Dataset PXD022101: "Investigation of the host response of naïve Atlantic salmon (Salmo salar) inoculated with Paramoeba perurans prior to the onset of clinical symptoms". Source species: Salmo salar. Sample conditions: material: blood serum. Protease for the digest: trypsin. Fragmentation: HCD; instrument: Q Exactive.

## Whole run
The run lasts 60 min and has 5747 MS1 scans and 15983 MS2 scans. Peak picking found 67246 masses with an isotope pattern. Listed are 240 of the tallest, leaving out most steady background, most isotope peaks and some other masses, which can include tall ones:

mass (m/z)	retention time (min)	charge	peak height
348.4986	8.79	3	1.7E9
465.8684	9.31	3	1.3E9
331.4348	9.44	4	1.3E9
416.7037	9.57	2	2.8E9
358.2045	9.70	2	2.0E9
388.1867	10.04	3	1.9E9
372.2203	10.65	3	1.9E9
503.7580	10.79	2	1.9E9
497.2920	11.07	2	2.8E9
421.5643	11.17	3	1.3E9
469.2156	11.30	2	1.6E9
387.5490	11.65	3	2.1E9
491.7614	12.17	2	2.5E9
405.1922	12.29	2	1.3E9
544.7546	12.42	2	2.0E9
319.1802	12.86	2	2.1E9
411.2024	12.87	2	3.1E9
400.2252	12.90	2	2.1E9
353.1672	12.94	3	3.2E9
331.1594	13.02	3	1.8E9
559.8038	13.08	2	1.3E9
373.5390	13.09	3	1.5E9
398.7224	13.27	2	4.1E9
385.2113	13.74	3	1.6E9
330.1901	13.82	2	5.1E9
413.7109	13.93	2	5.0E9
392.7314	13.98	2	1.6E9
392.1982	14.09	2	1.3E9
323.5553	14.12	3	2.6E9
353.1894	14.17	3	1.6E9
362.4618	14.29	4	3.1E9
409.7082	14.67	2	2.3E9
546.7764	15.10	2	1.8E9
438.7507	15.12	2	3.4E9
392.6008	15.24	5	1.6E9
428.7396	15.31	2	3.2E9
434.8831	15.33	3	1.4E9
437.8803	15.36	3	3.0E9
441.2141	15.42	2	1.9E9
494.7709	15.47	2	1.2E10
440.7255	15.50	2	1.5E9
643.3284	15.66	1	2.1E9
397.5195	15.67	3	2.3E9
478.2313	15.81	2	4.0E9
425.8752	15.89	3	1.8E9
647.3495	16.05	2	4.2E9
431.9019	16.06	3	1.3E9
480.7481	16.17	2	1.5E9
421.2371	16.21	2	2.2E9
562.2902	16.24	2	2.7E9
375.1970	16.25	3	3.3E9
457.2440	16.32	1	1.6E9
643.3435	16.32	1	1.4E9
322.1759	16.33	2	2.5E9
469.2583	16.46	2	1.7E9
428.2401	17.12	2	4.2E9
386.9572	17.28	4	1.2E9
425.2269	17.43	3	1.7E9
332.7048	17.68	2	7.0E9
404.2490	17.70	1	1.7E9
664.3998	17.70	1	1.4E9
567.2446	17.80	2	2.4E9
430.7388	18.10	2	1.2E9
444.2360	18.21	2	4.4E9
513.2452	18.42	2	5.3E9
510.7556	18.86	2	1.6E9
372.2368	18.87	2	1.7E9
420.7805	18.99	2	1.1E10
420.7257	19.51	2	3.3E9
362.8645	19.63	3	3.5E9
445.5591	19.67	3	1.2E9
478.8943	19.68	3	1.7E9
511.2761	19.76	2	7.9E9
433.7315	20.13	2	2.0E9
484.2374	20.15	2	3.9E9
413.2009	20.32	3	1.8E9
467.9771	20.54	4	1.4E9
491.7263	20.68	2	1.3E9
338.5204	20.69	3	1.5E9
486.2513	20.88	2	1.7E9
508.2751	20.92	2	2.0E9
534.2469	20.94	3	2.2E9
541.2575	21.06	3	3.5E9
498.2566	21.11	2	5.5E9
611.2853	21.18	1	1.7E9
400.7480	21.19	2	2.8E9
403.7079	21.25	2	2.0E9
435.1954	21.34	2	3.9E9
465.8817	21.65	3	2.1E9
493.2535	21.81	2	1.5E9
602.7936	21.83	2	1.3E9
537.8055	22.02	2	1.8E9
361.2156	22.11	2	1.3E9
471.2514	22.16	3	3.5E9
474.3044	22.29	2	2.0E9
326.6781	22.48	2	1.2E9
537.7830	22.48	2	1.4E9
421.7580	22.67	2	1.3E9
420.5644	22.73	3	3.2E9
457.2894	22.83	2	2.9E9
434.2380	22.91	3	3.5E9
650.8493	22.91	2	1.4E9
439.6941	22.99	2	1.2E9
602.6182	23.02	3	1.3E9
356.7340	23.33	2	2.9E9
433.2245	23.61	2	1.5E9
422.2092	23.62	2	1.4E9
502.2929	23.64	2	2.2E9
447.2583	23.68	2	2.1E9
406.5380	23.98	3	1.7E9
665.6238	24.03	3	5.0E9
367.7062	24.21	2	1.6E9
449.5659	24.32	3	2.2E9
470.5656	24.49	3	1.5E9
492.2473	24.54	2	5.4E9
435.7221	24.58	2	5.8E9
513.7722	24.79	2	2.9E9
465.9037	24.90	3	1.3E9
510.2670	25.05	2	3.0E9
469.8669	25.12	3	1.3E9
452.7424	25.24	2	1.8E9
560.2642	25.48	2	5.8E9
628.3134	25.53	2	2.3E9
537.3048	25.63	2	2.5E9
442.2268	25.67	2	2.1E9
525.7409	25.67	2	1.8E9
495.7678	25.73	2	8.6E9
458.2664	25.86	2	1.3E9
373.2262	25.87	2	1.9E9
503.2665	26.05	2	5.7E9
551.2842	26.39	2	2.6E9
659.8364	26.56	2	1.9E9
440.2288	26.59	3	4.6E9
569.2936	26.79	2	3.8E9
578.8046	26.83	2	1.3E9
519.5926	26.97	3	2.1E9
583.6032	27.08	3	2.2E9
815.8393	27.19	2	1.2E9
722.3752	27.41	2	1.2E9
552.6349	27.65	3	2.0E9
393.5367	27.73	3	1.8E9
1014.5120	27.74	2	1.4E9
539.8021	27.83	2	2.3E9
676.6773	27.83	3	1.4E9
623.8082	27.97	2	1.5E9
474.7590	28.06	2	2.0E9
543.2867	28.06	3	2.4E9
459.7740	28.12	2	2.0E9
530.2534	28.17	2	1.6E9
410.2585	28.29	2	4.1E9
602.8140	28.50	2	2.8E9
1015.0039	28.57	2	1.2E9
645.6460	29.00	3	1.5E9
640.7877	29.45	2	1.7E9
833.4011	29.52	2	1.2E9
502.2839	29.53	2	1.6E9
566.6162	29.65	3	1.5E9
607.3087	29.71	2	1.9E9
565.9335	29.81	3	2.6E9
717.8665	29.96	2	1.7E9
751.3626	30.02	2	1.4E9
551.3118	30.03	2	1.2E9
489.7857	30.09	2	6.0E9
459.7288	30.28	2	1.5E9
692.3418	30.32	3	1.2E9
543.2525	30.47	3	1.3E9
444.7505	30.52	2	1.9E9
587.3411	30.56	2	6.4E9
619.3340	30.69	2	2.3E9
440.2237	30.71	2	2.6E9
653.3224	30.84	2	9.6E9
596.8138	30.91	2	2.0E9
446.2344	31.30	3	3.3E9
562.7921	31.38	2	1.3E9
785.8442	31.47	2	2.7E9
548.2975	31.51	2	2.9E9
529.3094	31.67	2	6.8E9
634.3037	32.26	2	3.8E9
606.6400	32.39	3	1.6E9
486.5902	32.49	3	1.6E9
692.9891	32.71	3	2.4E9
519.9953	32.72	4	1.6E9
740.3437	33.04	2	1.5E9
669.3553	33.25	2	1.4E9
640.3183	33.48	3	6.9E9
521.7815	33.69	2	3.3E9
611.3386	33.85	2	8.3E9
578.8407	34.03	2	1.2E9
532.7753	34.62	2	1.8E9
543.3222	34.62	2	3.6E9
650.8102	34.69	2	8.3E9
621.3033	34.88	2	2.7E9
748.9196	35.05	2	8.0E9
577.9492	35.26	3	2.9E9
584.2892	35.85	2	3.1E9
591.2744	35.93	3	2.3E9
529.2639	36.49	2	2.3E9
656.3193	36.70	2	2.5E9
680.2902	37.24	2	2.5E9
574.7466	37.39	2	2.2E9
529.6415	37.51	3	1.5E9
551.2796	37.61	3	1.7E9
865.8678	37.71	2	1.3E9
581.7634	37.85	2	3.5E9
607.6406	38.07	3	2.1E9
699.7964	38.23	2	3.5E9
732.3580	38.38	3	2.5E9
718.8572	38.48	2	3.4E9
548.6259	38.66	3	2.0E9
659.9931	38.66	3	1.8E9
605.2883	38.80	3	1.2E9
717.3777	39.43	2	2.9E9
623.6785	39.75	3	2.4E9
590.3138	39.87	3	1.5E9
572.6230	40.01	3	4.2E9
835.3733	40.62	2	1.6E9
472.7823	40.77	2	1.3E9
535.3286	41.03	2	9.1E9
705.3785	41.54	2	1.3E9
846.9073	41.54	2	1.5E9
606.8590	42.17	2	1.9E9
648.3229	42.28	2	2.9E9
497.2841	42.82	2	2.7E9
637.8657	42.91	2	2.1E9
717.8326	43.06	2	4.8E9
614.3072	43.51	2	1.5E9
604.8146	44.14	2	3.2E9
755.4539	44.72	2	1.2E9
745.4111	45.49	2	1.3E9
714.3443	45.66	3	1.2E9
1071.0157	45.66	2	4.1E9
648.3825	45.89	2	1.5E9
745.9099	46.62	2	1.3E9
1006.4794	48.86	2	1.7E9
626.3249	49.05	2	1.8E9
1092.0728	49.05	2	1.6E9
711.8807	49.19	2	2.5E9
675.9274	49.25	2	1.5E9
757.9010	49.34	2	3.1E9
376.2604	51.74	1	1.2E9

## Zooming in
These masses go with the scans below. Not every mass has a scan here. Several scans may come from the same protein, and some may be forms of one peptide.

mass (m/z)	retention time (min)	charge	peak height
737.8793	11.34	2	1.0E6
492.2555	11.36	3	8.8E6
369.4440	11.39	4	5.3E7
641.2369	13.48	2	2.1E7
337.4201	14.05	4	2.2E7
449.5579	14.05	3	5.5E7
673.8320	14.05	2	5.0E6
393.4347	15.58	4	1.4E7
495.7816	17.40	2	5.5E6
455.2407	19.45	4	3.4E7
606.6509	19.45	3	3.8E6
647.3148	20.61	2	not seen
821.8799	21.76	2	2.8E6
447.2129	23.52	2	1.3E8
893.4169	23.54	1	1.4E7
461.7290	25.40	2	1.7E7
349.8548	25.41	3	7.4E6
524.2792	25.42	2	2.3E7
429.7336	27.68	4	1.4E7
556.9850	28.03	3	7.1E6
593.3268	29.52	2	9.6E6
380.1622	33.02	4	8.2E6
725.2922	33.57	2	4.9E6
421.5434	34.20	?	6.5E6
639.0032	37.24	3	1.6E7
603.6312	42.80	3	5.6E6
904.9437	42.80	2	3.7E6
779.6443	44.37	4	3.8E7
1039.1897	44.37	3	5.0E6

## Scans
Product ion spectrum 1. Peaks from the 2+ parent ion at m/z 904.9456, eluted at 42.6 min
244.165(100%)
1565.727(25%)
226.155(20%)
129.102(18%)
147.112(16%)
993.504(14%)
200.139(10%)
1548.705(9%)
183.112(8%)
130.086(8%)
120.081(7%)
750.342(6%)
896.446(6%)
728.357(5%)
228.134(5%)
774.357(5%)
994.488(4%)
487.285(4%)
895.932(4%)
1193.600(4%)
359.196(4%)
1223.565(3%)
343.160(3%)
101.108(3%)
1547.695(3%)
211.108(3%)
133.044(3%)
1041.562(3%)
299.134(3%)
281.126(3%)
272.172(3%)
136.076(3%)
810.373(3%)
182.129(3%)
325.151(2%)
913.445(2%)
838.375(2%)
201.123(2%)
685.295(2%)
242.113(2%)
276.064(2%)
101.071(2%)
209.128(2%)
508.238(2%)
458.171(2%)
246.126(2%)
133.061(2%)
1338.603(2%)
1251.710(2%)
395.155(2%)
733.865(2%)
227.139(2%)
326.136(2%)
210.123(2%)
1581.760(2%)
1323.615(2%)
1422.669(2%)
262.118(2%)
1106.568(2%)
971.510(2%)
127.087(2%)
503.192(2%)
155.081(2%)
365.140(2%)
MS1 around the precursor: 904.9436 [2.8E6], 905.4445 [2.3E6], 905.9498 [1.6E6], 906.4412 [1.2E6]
Peaks accounted for: a1+ at 101.071 | Imm-K at 101.108 | Imm-F at 120.081 | y1-H2O+ at 129.102 | y1-NH3+ at 130.086 | Imm-C(cam) at 133.044 | y1+ at 147.112 | internal LS-H2O at 183.112 | a2+ at 200.139 | internal LS at 201.123 | b2-H2O+ at 210.123 | b2-NH3+ at 211.108 | y2-H2O+ at 226.155 | y2-NH3+ at 227.139 | b2+ at 228.134 | y2+ at 244.165 | internal DC[Carbamidomethyl] at 276.064 | b3-H2O+ at 325.151 | b3-NH3+ at 326.136 | b3+ at 343.160 | b4+ at 503.192 | b6-H2O+ at 685.295 | y6+ at 728.357 | y13++ at 733.865 | p-H2O++ at 895.932 | y8+ at 896.446 | b8+ at 913.445 | y9+ at 993.504 | y10+ at 1106.568 | y11+ at 1193.600 | b14-H2O+ at 1547.695 | b14-NH3+ at 1548.705 | b14+ at 1565.727 | y14+ at 1581.760
Peptide: QVDC[Carbamidomethyl]LSLPPATFVDPK + a sodium ion in place of a proton (+21.982 Da) (site open)
Confidence: probable
Could also be: none close
Protein: Uncharacterized protein LOC106573538 (LOC106573538, A0A1S3MLN9)

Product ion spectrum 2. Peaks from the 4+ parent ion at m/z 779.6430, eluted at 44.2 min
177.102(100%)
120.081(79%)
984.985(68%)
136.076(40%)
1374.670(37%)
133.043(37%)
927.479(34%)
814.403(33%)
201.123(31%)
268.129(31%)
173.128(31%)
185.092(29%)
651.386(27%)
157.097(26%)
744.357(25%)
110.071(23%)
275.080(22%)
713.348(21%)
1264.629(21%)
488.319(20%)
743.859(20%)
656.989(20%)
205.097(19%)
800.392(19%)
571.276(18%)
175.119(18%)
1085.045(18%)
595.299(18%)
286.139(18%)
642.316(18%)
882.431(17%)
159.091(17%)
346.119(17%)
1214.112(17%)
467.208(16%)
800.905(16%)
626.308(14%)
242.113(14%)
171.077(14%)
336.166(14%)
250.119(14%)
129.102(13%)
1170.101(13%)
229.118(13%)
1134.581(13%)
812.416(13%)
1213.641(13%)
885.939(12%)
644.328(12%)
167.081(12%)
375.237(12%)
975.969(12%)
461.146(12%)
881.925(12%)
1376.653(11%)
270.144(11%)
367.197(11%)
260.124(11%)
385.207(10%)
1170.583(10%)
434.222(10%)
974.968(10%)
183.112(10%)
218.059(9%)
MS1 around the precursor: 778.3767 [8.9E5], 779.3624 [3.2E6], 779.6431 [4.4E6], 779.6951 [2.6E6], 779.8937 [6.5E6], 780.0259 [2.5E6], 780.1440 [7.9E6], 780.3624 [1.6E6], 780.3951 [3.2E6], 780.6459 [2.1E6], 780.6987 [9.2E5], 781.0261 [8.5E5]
Peaks accounted for: Imm-H at 110.071 | Imm-F at 120.081 | Imm-Y at 136.076 | internal PS-CO at 157.097 | internal PS-H2O at 167.081 | internal TV-CO at 173.128 | y1+ at 175.119 | a2+ at 177.102 | internal TV-H2O at 183.112 | internal PS at 185.092 | internal TV at 201.123 | b2+ at 205.097 | internal TSA-H2O at 242.113 | internal TSA at 260.124 | internal PST-H2O at 268.129 | internal PST at 286.139 | internal PTH at 336.166 | y3+ at 375.237 | internal PSTV at 385.207 | internal PTHM at 467.208 | y4+ at 488.319 | internal PTHMK at 595.299 | y5+ at 651.386 | y16+++ at 656.989 | y14++ at 885.939 | b19-NH3++ at 975.969 | y16++ at 984.985 | y18++ at 1085.045 | y19++ at 1134.581 | y20++ at 1170.101 | y11+ at 1374.670
Peptide: GFPSTVTSAVSIPTHMKPEGYNYYLLSR
Confidence: probable
Could also be: none close
Protein: Proteoglycan 4 isoform X1 (LOC106584136, A0A1S3PA95)

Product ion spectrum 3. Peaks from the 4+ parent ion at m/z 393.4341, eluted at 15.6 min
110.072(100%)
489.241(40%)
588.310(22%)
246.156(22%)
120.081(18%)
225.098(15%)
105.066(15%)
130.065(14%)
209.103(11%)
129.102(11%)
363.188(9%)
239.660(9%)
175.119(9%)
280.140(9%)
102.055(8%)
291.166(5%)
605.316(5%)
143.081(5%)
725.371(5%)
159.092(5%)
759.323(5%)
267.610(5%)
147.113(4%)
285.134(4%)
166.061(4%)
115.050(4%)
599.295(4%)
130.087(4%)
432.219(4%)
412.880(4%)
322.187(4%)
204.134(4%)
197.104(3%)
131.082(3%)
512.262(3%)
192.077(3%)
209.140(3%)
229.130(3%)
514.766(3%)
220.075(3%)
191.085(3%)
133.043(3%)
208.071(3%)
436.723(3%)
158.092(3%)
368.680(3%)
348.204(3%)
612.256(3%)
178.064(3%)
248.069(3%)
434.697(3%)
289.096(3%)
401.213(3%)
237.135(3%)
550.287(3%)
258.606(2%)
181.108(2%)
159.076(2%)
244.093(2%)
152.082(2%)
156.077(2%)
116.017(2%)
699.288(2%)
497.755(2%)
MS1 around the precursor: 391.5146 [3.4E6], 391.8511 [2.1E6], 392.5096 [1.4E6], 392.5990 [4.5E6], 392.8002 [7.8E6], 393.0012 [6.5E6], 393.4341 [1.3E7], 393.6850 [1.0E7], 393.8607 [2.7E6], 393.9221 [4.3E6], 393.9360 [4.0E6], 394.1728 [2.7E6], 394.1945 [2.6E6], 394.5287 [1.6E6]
Peaks accounted for: Imm-E at 102.055 | Imm-H at 110.072 | internal GG at 115.050 | Imm-F at 120.081 | Imm-C(cam) at 133.043 | y1-NH3+ at 158.092 | y1+ at 175.119 | internal HA-CO at 181.108 | internal SH-CO at 197.104 | internal HA at 209.103 | internal HV-CO at 209.140 | a2+ at 220.075 | internal SH at 225.098 | y2-NH3+ at 229.130 | internal HV at 237.135 | internal GGE at 244.093 | y2+ at 246.156 | b2+ at 248.069 | internal FH at 285.134 | y7++ at 363.188 | y12+++ at 412.880 | y4+ at 432.219 | y8++ at 436.723 | y5+ at 489.241 | y10++ at 514.766 | y11++ at 550.287 | y6+ at 588.310 | b7+ at 699.288 | y7+ at 725.371
Peptide: SC[Carbamidomethyl]SHAGVFHVGGEAR
Confidence: secure
Could also be: none close
Protein: CD44 antigen (cd44b, A0A1S3ML13)

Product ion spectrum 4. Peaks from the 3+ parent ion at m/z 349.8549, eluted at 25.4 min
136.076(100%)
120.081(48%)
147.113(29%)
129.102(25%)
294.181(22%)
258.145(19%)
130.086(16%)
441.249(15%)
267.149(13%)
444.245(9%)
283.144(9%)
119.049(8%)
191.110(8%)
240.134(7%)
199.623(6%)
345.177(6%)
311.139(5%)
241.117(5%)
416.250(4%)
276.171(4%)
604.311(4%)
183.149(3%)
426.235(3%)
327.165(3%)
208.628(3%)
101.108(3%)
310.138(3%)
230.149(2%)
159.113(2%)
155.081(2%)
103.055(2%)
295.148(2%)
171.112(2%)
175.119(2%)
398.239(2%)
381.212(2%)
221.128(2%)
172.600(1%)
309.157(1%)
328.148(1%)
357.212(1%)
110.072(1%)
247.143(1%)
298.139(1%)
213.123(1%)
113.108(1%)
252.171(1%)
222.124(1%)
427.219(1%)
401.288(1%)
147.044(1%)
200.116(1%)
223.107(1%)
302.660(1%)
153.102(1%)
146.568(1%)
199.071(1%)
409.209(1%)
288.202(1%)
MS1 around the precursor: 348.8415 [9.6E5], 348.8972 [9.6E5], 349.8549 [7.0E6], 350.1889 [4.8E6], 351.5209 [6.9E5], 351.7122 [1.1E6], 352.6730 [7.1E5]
Peaks accounted for: a1+ at 101.108 | Imm-F at 120.081 | y1-H2O+ at 129.102 | y1-NH3+ at 130.086 | Imm-Y at 136.076 | y1+ at 147.113 | y3++ at 221.128 | a2+ at 230.149 | b2-H2O+ at 240.134 | b2-NH3+ at 241.117 | b2+ at 258.145 | y2-H2O+ at 276.171 | internal YF-CO at 283.144 | y2+ at 294.181 | b5-H2O++ at 295.148 | y4++ at 302.660 | internal YF at 311.139 | b3-H2O+ at 327.165 | b3-NH3+ at 328.148 | b3+ at 345.177 | a4+ at 416.250 | b4-H2O+ at 426.235 | b4-NH3+ at 427.219 | y3+ at 441.249 | b4+ at 444.245 | y4+ at 604.311
Peptide: KESVYFFK
Confidence: secure
Could also be: none close
Protein: Proteoglycan 4 isoform X1 (LOC106584136, A0A1S3PA95)

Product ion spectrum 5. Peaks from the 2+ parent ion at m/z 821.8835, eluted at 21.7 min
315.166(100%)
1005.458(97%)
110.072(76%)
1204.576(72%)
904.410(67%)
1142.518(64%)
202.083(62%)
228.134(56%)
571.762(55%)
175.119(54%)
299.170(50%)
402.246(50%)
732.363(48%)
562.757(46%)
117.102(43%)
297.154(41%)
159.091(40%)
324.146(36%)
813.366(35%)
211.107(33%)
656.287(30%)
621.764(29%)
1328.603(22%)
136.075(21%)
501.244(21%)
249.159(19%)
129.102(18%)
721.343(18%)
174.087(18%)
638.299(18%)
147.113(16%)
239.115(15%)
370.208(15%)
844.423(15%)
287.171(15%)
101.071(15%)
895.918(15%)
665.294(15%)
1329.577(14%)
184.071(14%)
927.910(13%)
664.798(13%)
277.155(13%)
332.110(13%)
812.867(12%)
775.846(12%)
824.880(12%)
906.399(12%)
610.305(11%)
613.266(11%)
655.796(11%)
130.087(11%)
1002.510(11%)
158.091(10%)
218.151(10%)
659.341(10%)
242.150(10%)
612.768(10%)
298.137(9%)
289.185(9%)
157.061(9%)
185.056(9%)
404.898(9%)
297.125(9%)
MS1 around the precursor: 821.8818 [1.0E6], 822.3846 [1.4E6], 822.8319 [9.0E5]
Peaks accounted for: Imm-Q at 101.071 | Imm-H at 110.072 | y1-NH3+ at 158.091 | Imm-W at 159.091 | a2+ at 174.087 | y1+ at 175.119 | b2-H2O+ at 184.071 | b2-NH3+ at 185.056 | b2+ at 202.083 | internal QV at 228.134 | internal HT at 239.115 | a3+ at 287.171 | b3-H2O+ at 297.154 | b3-NH3+ at 298.137 | b3+ at 315.166 | internal WH at 324.146 | y3+ at 402.246 | b4+ at 501.244 | y10-H2O++ at 562.757 | y10++ at 571.762 | a5+ at 610.305 | b5+ at 638.299 | y11-H2O++ at 655.796 | y11-NH3++ at 656.287 | y11++ at 664.798 | y11++ M+1 at 665.294 | y12++ at 721.343 | y6+ at 732.363 | p-NH3++ at 813.366 | y8+ at 904.410 | y9+ at 1005.458 | y10+ at 1142.518 | y11+ at 1328.603
Peptide: NSLWHTGDTNDQVR
Confidence: secure
Could also be: none close
Protein: Thrombospondin-4a (thbs4a, A0A1S3PF42)

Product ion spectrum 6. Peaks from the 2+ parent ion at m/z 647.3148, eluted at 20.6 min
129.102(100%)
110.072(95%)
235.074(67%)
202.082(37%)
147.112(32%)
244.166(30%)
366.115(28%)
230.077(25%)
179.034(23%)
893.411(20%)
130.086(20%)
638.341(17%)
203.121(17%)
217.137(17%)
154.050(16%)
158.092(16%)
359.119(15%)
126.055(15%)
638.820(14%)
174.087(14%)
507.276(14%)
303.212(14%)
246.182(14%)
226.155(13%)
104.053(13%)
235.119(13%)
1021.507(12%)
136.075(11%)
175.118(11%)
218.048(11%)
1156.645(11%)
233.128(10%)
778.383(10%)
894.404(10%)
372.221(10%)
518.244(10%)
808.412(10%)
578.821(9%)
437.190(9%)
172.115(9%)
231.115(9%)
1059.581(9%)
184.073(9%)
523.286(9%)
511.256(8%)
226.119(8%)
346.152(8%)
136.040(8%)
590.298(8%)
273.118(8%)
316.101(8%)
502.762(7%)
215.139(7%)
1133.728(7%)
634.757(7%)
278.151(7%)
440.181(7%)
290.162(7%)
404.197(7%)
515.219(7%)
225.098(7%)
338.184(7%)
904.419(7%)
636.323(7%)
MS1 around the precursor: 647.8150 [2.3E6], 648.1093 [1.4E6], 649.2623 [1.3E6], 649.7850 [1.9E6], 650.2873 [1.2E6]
Peaks accounted for: y1-H2O+ at 129.102 | y1-NH3+ at 130.086 | y1+ at 147.112 | a2+ at 174.087 | b2-H2O+ at 184.073 | b2+ at 202.082 | y2-H2O+ at 226.155 | y2+ at 244.166 | b3+ at 273.118 | y3+ at 404.197 | y8++ at 511.256 | y4+ at 518.244 | y10++ at 590.298 | y6+ at 778.383 | y7+ at 893.411 | y8+ at 1021.507
Peptide: NSAKDFLNC[Carbamidomethyl]PK
Confidence: secure
Could also be: none close
Protein: Proteoglycan 4 isoform X1 (LOC106584136, A0A1S3PA95)

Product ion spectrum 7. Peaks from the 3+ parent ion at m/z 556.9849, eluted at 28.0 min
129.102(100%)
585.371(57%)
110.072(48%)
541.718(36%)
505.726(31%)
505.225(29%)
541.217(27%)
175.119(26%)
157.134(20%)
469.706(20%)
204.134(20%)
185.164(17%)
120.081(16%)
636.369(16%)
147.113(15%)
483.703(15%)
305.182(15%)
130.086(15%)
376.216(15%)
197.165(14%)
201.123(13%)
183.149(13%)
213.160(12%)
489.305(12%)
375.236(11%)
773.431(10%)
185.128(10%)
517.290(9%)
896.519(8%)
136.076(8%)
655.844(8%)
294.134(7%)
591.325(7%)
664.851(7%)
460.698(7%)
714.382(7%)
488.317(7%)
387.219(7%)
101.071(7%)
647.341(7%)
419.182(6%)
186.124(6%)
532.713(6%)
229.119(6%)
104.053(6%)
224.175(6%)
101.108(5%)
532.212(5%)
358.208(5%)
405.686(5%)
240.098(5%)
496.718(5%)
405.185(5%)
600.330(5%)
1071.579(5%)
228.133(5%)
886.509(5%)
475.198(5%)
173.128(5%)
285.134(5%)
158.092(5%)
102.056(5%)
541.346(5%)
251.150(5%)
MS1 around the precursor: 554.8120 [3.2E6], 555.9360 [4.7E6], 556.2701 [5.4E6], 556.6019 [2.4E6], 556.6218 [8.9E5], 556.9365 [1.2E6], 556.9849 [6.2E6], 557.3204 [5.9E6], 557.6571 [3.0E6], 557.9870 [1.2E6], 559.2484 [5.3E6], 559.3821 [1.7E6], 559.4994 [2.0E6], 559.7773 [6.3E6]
Peaks accounted for: Imm-Q at 101.071 | a1+ at 101.108 | Imm-E at 102.056 | Imm-H at 110.072 | Imm-F at 120.081 | y1-H2O+ at 129.102 | y1-NH3+ at 130.086 | y1+ at 147.113 | y2-H2O+ at 186.124 | y2+ at 204.134 | b2-H2O+ at 224.175 | y3+ at 305.182 | y4-H2O+ at 358.208 | y4+ at 376.216 | y7++ at 387.219 | y5+ at 489.305 | b9++ at 517.290 | y11-H2O++ at 591.325 | y11++ at 600.330 | y6+ at 636.369 | y12-H2O++ at 655.844 | y12++ at 664.851 | y13++ at 714.382 | y7+ at 773.431 | y8+ at 886.509 | b8+ at 896.519 | y10+ at 1071.579
Peptide: KLVEQANLHFIATGK
Confidence: secure
Could also be: none close
Protein: protein-glutamine gamma-glutamyltransferase (F13A, C0H9Z9)

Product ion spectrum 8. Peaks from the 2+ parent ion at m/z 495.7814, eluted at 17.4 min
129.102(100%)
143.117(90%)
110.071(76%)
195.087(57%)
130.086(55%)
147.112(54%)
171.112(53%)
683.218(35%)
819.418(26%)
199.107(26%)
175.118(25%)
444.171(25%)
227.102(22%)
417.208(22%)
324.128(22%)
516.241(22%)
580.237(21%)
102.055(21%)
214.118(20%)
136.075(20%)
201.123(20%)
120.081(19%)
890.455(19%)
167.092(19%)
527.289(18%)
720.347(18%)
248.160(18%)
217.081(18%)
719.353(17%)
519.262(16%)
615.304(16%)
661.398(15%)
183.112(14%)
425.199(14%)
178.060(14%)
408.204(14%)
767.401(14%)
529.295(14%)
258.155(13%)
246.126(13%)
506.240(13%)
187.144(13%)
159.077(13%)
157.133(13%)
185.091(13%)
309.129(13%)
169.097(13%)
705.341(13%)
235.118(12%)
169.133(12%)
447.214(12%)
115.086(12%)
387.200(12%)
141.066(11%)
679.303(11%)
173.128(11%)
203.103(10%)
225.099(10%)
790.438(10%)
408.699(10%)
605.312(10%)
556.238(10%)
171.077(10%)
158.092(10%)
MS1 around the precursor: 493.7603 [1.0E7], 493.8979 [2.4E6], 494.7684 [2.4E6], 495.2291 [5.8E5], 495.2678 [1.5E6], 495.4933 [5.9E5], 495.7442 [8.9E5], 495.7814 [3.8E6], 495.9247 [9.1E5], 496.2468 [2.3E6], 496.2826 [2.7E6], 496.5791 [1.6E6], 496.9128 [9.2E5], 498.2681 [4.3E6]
Peaks accounted for: none
Peptide: unknown

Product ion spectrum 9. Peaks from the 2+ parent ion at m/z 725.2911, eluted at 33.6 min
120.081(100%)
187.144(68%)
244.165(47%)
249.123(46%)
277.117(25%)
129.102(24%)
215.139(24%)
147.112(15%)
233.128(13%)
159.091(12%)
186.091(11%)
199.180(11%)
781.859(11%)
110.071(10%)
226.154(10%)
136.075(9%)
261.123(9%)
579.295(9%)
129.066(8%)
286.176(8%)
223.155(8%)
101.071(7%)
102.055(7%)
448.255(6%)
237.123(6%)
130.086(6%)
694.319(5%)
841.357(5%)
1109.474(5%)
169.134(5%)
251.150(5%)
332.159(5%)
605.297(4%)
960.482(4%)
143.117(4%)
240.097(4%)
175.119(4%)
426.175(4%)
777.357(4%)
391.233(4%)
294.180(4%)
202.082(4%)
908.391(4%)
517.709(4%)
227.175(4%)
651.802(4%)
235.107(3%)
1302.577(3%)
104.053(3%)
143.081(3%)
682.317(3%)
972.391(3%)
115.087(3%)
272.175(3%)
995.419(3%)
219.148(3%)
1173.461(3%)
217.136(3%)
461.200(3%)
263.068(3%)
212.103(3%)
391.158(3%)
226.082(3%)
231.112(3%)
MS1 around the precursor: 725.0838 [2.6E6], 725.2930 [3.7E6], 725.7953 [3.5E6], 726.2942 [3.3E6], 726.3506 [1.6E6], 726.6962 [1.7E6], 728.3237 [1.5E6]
Peaks accounted for: Imm-E at 102.055 | Imm-M at 104.053 | Imm-F at 120.081 | y1-H2O+ at 129.102 | y1-NH3+ at 130.086 | y1+ at 147.112 | internal NS at 202.082 | y2-H2O+ at 226.154 | y2+ at 244.165 | a2+ at 249.123 | internal M[Oxidation]D at 263.068 | b2+ at 277.117 | b3+ at 391.158 | y3+ at 391.233 | y4+ at 448.255 | y5+ at 579.295 | y6+ at 694.319 | y7-CH4SO+ at 777.357 | y7+ at 841.357 | y8+ at 972.391 | y10-CH4SO+ at 1109.474 | y10+ at 1173.461
Peptide: FENSMM[Oxidation]DMGFPK
Confidence: probable
Could also be: FENSM[Oxidation]MDMGFPK - outside chance
Positional isomers that this scan does not fully resolve.
Protein: Proteoglycan 4 isoform X1 (LOC106584136, A0A1S3PA95)

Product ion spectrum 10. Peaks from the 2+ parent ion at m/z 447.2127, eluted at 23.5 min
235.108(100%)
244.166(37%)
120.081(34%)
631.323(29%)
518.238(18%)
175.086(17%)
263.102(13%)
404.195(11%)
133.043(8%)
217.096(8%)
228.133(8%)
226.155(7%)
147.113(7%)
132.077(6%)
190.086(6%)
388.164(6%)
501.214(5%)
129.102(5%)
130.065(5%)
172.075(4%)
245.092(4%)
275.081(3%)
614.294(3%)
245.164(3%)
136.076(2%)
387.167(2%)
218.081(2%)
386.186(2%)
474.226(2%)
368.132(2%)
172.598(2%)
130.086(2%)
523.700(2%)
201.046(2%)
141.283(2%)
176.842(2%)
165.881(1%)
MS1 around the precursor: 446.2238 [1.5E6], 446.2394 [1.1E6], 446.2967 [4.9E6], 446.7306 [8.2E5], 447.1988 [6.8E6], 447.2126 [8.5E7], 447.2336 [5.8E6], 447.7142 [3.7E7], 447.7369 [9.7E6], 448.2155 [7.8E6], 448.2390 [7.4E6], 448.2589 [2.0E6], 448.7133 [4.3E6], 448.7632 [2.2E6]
Relative to scan 6, the neutral mass is about 400.20 Da lighter. Recurring here: scan 6's y1+, y2+, y3+ and y4+.
Peaks accounted for: Imm-F at 120.081 | y1-H2O+ at 129.102 | y1-NH3+ at 130.086 | Imm-C(cam) at 133.043 | y1+ at 147.113 | y2-H2O+ at 226.155 | internal LN at 228.133 | a2+ at 235.108 | y2+ at 244.166 | b2-H2O+ at 245.092 | b2+ at 263.102 | internal NC[Carbamidomethyl] at 275.081 | y3-H2O+ at 386.186 | y3-NH3+ at 387.167 | internal LNC[Carbamidomethyl] at 388.164 | y3+ at 404.195 | y4-NH3+ at 501.214 | y4+ at 518.238 | y5-NH3+ at 614.294 | y5+ at 631.323
Peptide: DFLNC[Carbamidomethyl]PK
Confidence: secure
Could also be: none close
Protein: Proteoglycan 4 isoform X1 (LOC106584136, A0A1S3PA95)

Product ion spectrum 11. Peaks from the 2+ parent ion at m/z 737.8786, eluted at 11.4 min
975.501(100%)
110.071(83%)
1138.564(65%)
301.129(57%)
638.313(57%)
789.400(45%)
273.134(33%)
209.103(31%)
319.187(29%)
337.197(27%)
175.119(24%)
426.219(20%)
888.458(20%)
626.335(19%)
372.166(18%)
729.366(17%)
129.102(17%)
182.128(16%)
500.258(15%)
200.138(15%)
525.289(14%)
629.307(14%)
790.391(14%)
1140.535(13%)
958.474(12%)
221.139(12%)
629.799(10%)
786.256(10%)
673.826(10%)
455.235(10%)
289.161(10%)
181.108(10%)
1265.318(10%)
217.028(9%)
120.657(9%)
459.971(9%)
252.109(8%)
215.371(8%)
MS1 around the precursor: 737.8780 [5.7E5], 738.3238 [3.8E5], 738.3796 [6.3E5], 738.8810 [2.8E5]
Peaks accounted for: Imm-H at 110.071 | y1+ at 175.119 | internal AH-CO at 181.108 | b2-H2O+ at 182.128 | b2+ at 200.138 | internal AH at 209.103 | internal HN at 252.109 | internal HY-CO at 273.134 | y2+ at 289.161 | internal HY at 301.129 | b3-H2O+ at 319.187 | b3+ at 337.197 | internal AHY at 372.166 | y3+ at 426.219 | b4+ at 500.258 | y4+ at 525.289 | y5+ at 626.335 | y10-H2O++ at 629.307 | y10-NH3++ at 629.799 | y10++ at 638.313 | y11++ at 673.826 | p-NH3++ at 729.366 | y6+ at 789.400 | y7+ at 888.458 | y8-NH3+ at 958.474 | y8+ at 975.501 | y9+ at 1138.564
Peptide: KAHYSVYTVHNR
Confidence: secure
Could also be: none close
Protein: Proteoglycan 4 isoform X1 (LOC106584136, A0A1S3PA95)

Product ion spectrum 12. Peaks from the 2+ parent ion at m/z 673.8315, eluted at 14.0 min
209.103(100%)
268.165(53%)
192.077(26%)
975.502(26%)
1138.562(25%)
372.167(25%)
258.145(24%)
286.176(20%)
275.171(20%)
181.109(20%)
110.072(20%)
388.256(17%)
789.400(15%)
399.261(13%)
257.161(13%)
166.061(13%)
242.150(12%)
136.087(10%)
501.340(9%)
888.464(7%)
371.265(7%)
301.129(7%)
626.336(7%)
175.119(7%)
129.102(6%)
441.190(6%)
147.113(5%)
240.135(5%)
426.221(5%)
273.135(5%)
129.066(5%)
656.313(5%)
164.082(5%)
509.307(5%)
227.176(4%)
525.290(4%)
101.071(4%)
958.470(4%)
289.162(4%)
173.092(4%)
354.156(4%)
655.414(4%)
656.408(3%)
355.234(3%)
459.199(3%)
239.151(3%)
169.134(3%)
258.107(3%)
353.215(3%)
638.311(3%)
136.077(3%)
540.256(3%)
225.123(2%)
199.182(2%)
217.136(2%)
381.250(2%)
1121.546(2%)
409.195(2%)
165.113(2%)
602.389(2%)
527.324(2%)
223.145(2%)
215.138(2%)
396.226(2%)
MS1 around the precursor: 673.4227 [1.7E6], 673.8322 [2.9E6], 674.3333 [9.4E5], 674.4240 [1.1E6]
Relative to scan 11, this peptide measures about 128.09 Da lighter. Shared peaks include scan 11's y3+, y4+, y5+, y6+, y7+, y8+, y9+ and y10++. Shifted by that mass: that scan's b3+ to 209.103 (b2+ here), b4+ to 372.167 (b3+ here).
Peaks accounted for: Imm-H at 110.072 | Imm-Y at 136.077 | y1+ at 175.119 | a2+ at 181.109 | b2+ at 209.103 | internal HY-CO at 273.135 | y2+ at 289.162 | internal HY at 301.129 | b3-H2O+ at 354.156 | b3+ at 372.167 | y3-NH3+ at 409.195 | y3+ at 426.221 | b4-H2O+ at 441.190 | b4+ at 459.199 | y4+ at 525.290 | b5-H2O+ at 540.256 | y5+ at 626.336 | y10++ at 638.311 | y6+ at 789.400 | y7+ at 888.464 | y8-NH3+ at 958.470 | y8+ at 975.502 | y9-NH3+ at 1121.546 | y9+ at 1138.562
Peptide: AHYSVYTVHNR
Confidence: secure
Could also be: none close
Protein: Proteoglycan 4 isoform X1 (LOC106584136, A0A1S3PA95)

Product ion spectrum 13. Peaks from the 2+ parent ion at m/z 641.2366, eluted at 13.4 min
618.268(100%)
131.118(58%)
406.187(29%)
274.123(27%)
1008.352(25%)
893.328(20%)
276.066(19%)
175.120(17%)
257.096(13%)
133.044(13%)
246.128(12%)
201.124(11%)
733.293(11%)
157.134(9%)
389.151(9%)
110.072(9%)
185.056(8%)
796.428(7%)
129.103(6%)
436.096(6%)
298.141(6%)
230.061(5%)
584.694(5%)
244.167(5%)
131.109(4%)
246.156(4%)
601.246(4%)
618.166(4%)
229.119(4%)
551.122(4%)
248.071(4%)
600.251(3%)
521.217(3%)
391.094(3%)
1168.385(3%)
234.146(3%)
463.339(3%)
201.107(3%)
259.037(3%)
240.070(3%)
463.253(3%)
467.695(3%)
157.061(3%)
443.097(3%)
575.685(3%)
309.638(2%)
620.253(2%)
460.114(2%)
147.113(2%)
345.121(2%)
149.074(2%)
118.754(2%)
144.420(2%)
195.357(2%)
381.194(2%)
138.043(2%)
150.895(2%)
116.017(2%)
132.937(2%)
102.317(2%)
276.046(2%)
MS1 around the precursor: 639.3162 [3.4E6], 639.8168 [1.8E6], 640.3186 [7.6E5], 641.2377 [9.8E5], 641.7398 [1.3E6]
Peaks accounted for: Imm-C(cam) at 133.044 | y1+ at 175.120 | a2+ at 246.128 | y2+ at 246.156 | internal C[Carbamidomethyl]D-CO at 248.071 | b2+ at 274.123 | internal C[Carbamidomethyl]D at 276.066 | y5++ at 309.638 | b3+ at 389.151 | internal DC[Carbamidomethyl]D at 391.094 | y3+ at 406.187 | internal C[Carbamidomethyl]DC[Carbamidomethyl] at 436.096 | y4+ at 521.217 | internal C[Carbamidomethyl]DC[Carbamidomethyl]D at 551.122 | y9-H2O++ at 575.685 | y9++ at 584.694 | y5-H2O+ at 600.251 | y5-NH3+ at 601.246 | y5+ at 618.268 | y6+ at 733.293 | y7+ at 893.328 | y8+ at 1008.352 | y9+ at 1168.385
Peptide: LC[Carbamidomethyl]DC[Carbamidomethyl]DPDC[Carbamidomethyl]AR
Confidence: secure
Could also be: none close
Protein: Proteoglycan 4 isoform X1 (LOC106584136, A0A1S3PA95)

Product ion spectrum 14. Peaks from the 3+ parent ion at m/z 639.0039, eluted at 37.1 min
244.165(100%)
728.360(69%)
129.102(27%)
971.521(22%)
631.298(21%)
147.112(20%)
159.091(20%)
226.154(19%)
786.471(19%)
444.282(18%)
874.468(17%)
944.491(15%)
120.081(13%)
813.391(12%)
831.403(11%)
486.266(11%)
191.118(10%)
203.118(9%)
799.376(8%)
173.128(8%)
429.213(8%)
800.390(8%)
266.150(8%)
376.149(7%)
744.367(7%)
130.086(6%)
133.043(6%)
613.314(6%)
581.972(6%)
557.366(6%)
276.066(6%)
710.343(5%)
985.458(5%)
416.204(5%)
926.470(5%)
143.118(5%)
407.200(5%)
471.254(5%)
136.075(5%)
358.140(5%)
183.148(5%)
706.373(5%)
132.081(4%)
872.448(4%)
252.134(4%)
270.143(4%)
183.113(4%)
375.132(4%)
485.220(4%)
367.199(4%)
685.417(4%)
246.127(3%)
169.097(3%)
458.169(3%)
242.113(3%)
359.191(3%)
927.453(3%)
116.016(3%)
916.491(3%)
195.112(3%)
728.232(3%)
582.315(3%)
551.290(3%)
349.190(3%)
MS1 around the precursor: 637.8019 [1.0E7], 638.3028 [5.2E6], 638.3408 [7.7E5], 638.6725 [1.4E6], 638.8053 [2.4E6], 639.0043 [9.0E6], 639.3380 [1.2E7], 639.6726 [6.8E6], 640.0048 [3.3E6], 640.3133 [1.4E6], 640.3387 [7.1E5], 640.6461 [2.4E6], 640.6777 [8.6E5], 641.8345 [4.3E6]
Peaks accounted for: b2-H2O++ at 120.081 | y1-H2O+ at 129.102 | y1-NH3+ at 130.086 | Imm-C(cam) at 133.043 | y1+ at 147.112 | internal PA at 169.097 | internal PP at 195.112 | y2-H2O+ at 226.154 | y2+ at 244.165 | internal PAT-H2O at 252.134 | internal PPA at 266.150 | internal PAT at 270.143 | internal DC[Carbamidomethyl] at 276.066 | y3+ at 359.191 | internal PPAT at 367.199 | internal VDC[Carbamidomethyl] at 375.132 | b7-H2O++ at 407.200 | b7++ at 416.204 | b4+ at 471.254 | y9++ at 486.266 | b5+ at 631.298 | y6+ at 706.373 | b6+ at 744.367 | b7-H2O+ at 813.391 | b7+ at 831.403 | y8+ at 874.468 | a8+ at 916.491 | b8-H2O+ at 926.470 | b8-NH3+ at 927.453 | b8+ at 944.491 | y9+ at 971.521
Peptide: KQVDC[Carbamidomethyl]LSLPPATFVDPK
Confidence: secure
Could also be: none close
Protein: Uncharacterized protein LOC106573538 (LOC106573538, A0A1S3MLN9)

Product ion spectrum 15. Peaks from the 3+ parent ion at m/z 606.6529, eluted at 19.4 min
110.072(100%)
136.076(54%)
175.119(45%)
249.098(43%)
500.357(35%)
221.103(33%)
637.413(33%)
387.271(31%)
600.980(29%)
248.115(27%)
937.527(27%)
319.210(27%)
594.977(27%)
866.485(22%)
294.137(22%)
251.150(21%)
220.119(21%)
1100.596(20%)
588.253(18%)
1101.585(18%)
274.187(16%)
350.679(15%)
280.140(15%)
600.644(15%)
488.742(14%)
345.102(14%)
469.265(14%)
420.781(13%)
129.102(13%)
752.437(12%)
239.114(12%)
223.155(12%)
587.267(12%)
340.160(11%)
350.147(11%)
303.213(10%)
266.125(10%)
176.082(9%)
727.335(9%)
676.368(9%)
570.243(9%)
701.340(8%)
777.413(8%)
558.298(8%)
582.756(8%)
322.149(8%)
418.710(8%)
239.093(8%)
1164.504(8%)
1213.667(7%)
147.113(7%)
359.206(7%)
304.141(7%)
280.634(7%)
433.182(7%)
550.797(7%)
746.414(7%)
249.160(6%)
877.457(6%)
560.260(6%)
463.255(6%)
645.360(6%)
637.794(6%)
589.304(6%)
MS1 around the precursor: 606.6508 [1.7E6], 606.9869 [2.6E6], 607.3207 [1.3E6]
Peaks accounted for: Imm-H at 110.072 | Imm-Y at 136.076 | y1+ at 175.119 | internal HT-H2O at 221.103 | internal HL-CO at 223.155 | internal HT at 239.114 | b2-H2O+ at 248.115 | b2-NH3+ at 249.098 | internal HL at 251.150 | b2+ at 266.125 | y2+ at 274.187 | b5-H2O++ at 294.137 | y5++ at 319.210 | internal HTT-H2O at 322.149 | internal HTT at 340.160 | b3-NH3+ at 350.147 | b6-H2O++ at 350.679 | y3+ at 387.271 | y8++ at 469.265 | y4+ at 500.357 | y9++ at 550.797 | b10-NH3++ at 582.756 | b5-H2O+ at 587.267 | b5-NH3+ at 588.253 | p-H2O+++ at 600.644 | p-NH3+++ at 600.980 | y5+ at 637.413 | b6-NH3+ at 701.340 | y6+ at 752.437 | y7+ at 866.485 | y8+ at 937.527 | y9+ at 1100.596 | b10-NH3+ at 1164.504 | y10+ at 1213.667
Peptide: QHTTHLYANDHLIVR
Confidence: secure
Could also be: none close
Protein: protein-glutamine gamma-glutamyltransferase (F13A, C0H9Z9)

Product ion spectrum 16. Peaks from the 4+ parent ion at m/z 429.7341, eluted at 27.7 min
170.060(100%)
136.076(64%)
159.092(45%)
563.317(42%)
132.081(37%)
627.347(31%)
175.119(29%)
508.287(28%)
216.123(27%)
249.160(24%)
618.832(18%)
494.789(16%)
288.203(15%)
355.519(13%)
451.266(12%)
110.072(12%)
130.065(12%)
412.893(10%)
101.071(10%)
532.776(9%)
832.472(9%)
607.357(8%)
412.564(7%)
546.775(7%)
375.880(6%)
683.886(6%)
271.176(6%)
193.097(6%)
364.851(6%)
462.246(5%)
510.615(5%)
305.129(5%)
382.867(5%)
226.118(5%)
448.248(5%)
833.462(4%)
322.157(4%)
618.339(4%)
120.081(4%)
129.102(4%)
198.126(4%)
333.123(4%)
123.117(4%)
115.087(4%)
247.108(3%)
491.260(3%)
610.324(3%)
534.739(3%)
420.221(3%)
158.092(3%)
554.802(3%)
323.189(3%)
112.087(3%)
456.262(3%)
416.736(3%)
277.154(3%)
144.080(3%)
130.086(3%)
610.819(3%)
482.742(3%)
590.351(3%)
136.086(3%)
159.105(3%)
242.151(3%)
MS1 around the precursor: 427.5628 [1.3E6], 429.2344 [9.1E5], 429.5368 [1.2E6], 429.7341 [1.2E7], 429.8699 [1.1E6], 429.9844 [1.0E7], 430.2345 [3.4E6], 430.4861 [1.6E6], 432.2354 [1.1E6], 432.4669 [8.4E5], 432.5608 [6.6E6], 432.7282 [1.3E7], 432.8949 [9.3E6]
Peaks accounted for: Imm-Q at 101.071 | Imm-H at 110.072 | Imm-R-NH3 at 112.087 | Imm-Y at 136.076 | y1-NH3+ at 158.092 | Imm-W at 159.092 | y1+ at 175.119 | internal PQ at 226.118 | internal LQ at 242.151 | internal YL-CO at 249.160 | y2-NH3+ at 271.176 | internal YL at 277.154 | y2+ at 288.203 | a2+ at 322.157 | y9+++ at 375.880 | y7++ at 416.736 | y3+ at 451.266 | y11+++ at 456.262 | b7-NH3++ at 482.742 | b7++ at 491.260 | y8++ at 494.789 | y4+ at 508.287 | y12+++ at 510.615 | b8-NH3++ at 546.775 | y9-NH3++ at 554.802 | y9++ at 563.317 | y5+ at 607.357 | y10-NH3++ at 618.832 | y10++ at 627.347 | y11++ at 683.886 | y7+ at 832.472
Peptide: WYLQHRPQVGYIR
Confidence: secure
Could also be: none close
Protein: Thrombospondin-4a (thbs4a, A0A1S3PF42)

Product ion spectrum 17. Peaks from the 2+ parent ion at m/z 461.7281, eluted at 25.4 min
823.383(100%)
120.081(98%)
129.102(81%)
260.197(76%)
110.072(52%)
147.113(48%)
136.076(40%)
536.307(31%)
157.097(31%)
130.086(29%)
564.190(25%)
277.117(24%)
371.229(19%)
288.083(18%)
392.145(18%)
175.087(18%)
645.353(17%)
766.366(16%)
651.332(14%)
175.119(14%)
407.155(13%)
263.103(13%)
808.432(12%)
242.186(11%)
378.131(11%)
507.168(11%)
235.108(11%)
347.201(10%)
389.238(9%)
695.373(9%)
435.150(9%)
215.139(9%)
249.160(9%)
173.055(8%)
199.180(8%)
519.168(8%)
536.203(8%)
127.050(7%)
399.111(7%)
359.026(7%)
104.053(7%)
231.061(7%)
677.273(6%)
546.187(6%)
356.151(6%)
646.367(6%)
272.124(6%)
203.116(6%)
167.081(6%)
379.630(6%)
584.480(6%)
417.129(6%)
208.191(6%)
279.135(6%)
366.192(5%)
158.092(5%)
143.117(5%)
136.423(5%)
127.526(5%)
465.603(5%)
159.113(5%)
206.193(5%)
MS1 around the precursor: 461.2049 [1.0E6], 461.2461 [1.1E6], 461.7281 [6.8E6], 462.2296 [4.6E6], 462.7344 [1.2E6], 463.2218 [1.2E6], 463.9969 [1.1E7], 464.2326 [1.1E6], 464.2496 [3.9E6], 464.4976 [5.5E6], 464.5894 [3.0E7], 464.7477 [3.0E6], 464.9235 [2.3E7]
Peaks accounted for: Imm-F at 120.081 | a2+ at 129.102 | y1-NH3+ at 130.086 | y1+ at 147.113 | b2+ at 157.097 | internal GD at 173.055 | internal DD at 231.061 | internal DF-CO at 235.108 | y2-H2O+ at 242.186 | y2+ at 260.197 | internal DF at 263.103 | b3+ at 272.124 | internal FE at 277.117 | internal GDD at 288.083 | y3-H2O+ at 371.229 | internal DDF at 378.131 | y3+ at 389.238 | internal DFE at 392.145 | internal GDDF at 435.150 | internal DDFE at 507.168 | y4+ at 536.307 | y5+ at 651.332 | y6+ at 766.366 | y7+ at 823.383
Peptide: VGDDFELK
Confidence: secure
Could also be: none close
Protein: protein-glutamine gamma-glutamyltransferase (F13A, C0H9Z9)

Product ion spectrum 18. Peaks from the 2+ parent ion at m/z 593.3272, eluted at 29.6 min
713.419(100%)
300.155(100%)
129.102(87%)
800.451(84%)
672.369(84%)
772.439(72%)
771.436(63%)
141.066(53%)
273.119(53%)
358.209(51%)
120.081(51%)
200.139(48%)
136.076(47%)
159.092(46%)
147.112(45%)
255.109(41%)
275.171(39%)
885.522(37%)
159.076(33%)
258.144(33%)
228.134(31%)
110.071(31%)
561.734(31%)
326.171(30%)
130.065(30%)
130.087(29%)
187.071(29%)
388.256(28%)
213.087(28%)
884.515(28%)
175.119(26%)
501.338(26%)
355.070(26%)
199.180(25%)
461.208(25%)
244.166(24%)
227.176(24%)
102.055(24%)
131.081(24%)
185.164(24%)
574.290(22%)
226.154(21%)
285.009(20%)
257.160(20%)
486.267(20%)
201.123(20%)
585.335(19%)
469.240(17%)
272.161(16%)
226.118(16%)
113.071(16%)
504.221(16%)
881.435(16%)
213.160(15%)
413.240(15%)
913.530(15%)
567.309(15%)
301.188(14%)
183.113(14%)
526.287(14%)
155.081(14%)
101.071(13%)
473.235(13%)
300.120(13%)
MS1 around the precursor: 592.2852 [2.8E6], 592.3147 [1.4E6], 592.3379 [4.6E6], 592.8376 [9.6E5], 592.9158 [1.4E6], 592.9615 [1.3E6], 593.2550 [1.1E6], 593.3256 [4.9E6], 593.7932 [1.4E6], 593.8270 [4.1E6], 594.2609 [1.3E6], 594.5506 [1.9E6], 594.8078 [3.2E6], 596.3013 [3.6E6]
Peaks accounted for: Imm-Q at 101.071 | y1-H2O+ at 129.102 | y1-NH3+ at 130.087 | a2+ at 131.081 | b2-H2O+ at 141.066 | y1+ at 147.112 | b2+ at 159.076 | b3-H2O+ at 255.109 | y2-H2O+ at 257.160 | y2-NH3+ at 258.144 | b3+ at 273.119 | y2+ at 275.171 | internal SPD at 300.120 | internal PDL at 326.171 | y3+ at 388.256 | b5+ at 473.235 | y4+ at 501.338 | internal PDLLQ at 567.309 | y6+ at 713.419 | y7+ at 800.451 | y8+ at 913.530
Peptide: GTNLSPDLLQK
Confidence: secure
Could also be: none close
Protein: Lipocalin (LIPO, B5XB90)

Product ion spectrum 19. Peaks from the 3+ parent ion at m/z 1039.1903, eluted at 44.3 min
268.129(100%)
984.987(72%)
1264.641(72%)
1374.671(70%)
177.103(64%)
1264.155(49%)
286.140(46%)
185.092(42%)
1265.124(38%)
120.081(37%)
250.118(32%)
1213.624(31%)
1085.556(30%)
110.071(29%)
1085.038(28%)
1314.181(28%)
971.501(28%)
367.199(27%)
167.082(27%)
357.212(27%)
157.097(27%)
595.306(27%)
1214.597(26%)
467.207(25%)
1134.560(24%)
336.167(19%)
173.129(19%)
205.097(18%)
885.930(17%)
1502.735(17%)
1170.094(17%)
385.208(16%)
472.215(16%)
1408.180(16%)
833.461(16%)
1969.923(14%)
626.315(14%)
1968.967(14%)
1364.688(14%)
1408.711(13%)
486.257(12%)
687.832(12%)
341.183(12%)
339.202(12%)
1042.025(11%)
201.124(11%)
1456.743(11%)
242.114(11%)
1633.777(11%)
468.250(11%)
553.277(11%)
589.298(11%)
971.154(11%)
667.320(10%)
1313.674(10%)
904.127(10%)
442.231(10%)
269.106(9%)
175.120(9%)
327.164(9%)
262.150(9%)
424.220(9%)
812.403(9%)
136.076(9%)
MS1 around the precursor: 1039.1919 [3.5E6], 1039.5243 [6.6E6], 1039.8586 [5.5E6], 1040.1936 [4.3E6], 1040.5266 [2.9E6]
Same neutral mass as scan 2, in a different charge state and at about the same time. Shared peaks include scan 2's b2+, y1+, y11+, y14++, y16++, y18++, y19++ and y20++.
Peaks accounted for: Imm-H at 110.071 | Imm-F at 120.081 | Imm-Y at 136.076 | internal PS-CO at 157.097 | internal PS-H2O at 167.082 | internal TV-CO at 173.129 | y1+ at 175.120 | a2+ at 177.103 | internal PS at 185.092 | internal TV at 201.124 | b2+ at 205.097 | y2+ at 262.150 | internal PST-H2O at 268.129 | internal HM at 269.106 | internal PST at 286.140 | internal PTH at 336.167 | internal PSTV at 385.208 | internal PTHM at 467.207 | b5-H2O+ at 472.215 | internal PSTVT at 486.257 | b6+ at 589.298 | internal PTHMK at 595.306 | y11++ at 687.832 | y14++ at 885.930 | y16++ at 984.987 | y18++ at 1085.038 | b21-H2O++ at 1085.556 | y19++ at 1134.560 | y20++ at 1170.094 | y21++ at 1213.624 | y22++ at 1264.155 | y23++ at 1313.674 | y23++ M+1 at 1314.181 | y11+ at 1374.671 | y12+ at 1502.735 | y13+ at 1633.777 | y16+ at 1968.967
Peptide: GFPSTVTSAVSIPTHMKPEGYNYYLLSR
Confidence: secure
Could also be: none close
Protein: Proteoglycan 4 isoform X1 (LOC106584136, A0A1S3PA95)

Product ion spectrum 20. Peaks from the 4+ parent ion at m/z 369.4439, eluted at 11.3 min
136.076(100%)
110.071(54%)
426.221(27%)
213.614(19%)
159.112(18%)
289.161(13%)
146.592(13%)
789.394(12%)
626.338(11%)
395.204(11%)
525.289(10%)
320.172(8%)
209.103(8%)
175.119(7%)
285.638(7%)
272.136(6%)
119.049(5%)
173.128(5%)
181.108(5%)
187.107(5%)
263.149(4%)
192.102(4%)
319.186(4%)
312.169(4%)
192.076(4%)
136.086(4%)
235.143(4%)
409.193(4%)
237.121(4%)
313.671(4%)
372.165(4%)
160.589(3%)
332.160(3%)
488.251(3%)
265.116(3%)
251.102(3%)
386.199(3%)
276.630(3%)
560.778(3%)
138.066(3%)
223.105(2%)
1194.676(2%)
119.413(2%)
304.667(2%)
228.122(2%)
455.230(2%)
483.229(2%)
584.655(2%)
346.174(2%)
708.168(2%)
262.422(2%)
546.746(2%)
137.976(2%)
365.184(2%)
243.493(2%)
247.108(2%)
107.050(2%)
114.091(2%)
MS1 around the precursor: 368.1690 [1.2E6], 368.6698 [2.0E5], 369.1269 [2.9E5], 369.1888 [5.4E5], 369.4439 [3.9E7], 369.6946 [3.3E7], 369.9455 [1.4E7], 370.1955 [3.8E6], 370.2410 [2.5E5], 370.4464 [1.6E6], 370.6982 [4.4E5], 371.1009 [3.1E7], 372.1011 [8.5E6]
The same neutral mass as scan 11, at another charge and at about the same time. Shared peaks include scan 11's y1+, y2+, y3+, y4+, y5+ and y6+.
Peaks accounted for: Imm-H at 110.071 | Imm-Y at 136.076 | internal SV-CO at 159.112 | b3-NH3++ at 160.589 | y1+ at 175.119 | internal AH-CO at 181.108 | internal SV at 187.107 | internal AH at 209.103 | y3++ at 213.614 | internal YT-CO at 237.121 | internal YT-H2O at 247.108 | internal YS at 251.102 | y4++ at 263.149 | internal YT at 265.116 | y2-NH3+ at 272.136 | b5-NH3++ at 285.638 | y2+ at 289.161 | y5-H2O++ at 304.667 | y5++ at 313.671 | b3-H2O+ at 319.186 | b3-NH3+ at 320.172 | p-NH3++++ at 365.184 | internal AHY at 372.165 | y6-H2O++ at 386.199 | y6++ at 395.204 | y3-NH3+ at 409.193 | y3+ at 426.221 | b4-NH3+ at 483.229 | y8++ at 488.251 | y4+ at 525.289 | y9-H2O++ at 560.778 | y5+ at 626.338 | y6+ at 789.394
Peptide: KAHYSVYTVHNR
Confidence: secure
Could also be: none close
Protein: Proteoglycan 4 isoform X1 (LOC106584136, A0A1S3PA95)

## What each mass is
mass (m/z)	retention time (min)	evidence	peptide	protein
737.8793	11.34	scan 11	KAHYSVYTVHNR	Proteoglycan 4 isoform X1 (A0A1S3PA95)
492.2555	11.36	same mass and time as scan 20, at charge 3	KAHYSVYTVHNR	Proteoglycan 4 isoform X1 (A0A1S3PA95)
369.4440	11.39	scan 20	KAHYSVYTVHNR	Proteoglycan 4 isoform X1 (A0A1S3PA95)
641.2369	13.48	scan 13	LC[Carbamidomethyl]DC[Carbamidomethyl]DPDC[Carbamidomethyl]AR	Proteoglycan 4 isoform X1 (A0A1S3PA95)
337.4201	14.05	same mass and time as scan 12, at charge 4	AHYSVYTVHNR	Proteoglycan 4 isoform X1 (A0A1S3PA95)
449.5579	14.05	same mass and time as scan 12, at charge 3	AHYSVYTVHNR	Proteoglycan 4 isoform X1 (A0A1S3PA95)
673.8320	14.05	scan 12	AHYSVYTVHNR	Proteoglycan 4 isoform X1 (A0A1S3PA95)
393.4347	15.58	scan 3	SC[Carbamidomethyl]SHAGVFHVGGEAR	cd44b
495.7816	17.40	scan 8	no label	-
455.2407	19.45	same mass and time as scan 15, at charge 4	QHTTHLYANDHLIVR	F13A
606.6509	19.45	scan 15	QHTTHLYANDHLIVR	F13A
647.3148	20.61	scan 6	NSAKDFLNC[Carbamidomethyl]PK	Proteoglycan 4 isoform X1 (A0A1S3PA95)
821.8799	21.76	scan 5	NSLWHTGDTNDQVR	thbs4a
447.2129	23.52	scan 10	DFLNC[Carbamidomethyl]PK	Proteoglycan 4 isoform X1 (A0A1S3PA95)
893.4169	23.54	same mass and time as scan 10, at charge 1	DFLNC[Carbamidomethyl]PK	Proteoglycan 4 isoform X1 (A0A1S3PA95)
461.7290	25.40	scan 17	VGDDFELK	F13A
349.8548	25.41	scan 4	KESVYFFK	Proteoglycan 4 isoform X1 (A0A1S3PA95)
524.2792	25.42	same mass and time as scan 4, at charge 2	KESVYFFK	Proteoglycan 4 isoform X1 (A0A1S3PA95)
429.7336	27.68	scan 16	WYLQHRPQVGYIR	thbs4a
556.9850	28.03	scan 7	KLVEQANLHFIATGK	F13A
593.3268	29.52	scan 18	GTNLSPDLLQK	LIPO
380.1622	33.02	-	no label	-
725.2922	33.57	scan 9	FENSMM[Oxidation]DMGFPK (site uncertain)	Proteoglycan 4 isoform X1 (A0A1S3PA95)
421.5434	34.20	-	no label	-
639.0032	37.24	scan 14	KQVDC[Carbamidomethyl]LSLPPATFVDPK	Uncharacterized protein LOC106573538 (A0A1S3MLN9)
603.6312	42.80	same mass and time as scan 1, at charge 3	QVDC[Carbamidomethyl]LSLPPATFVDPK plus a sodium ion in place of a proton (+21.982 Da), site not determined	Uncharacterized protein LOC106573538 (A0A1S3MLN9)
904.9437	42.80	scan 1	QVDC[Carbamidomethyl]LSLPPATFVDPK, carrying a sodium ion in place of a proton (+21.982 Da) at an undetermined site	Uncharacterized protein LOC106573538 (A0A1S3MLN9)
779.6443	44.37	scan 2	GFPSTVTSAVSIPTHMKPEGYNYYLLSR	Proteoglycan 4 isoform X1 (A0A1S3PA95)
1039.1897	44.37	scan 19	GFPSTVTSAVSIPTHMKPEGYNYYLLSR	Proteoglycan 4 isoform X1 (A0A1S3PA95)

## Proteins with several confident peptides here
- Scans 1 and 14: 2 peptides of Uncharacterized protein LOC106573538 (LOC106573538, A0A1S3MLN9). These scans cover residues 173-189 of its 242 residues.
- Scans 2, 4, 6, 9, 10, 11, 12, 13, 19 and 20: 8 peptides of Proteoglycan 4 isoform X1 (LOC106584136, A0A1S3PA95). These scans cover residues 77-86, 587-598, 624-631, 652-663, 684-711 and 738-748 of its 756 residues.
- Scans 5 and 16: 2 peptides of Thrombospondin-4a (thbs4a, A0A1S3PF42). These scans cover residues 840-853 and 872-884 of its 946 residues.
- Scans 7, 15 and 17: 3 peptides of protein-glutamine gamma-glutamyltransferase (F13A, C0H9Z9). These scans cover residues 72-86, 534-541 and 602-616 of its 732 residues.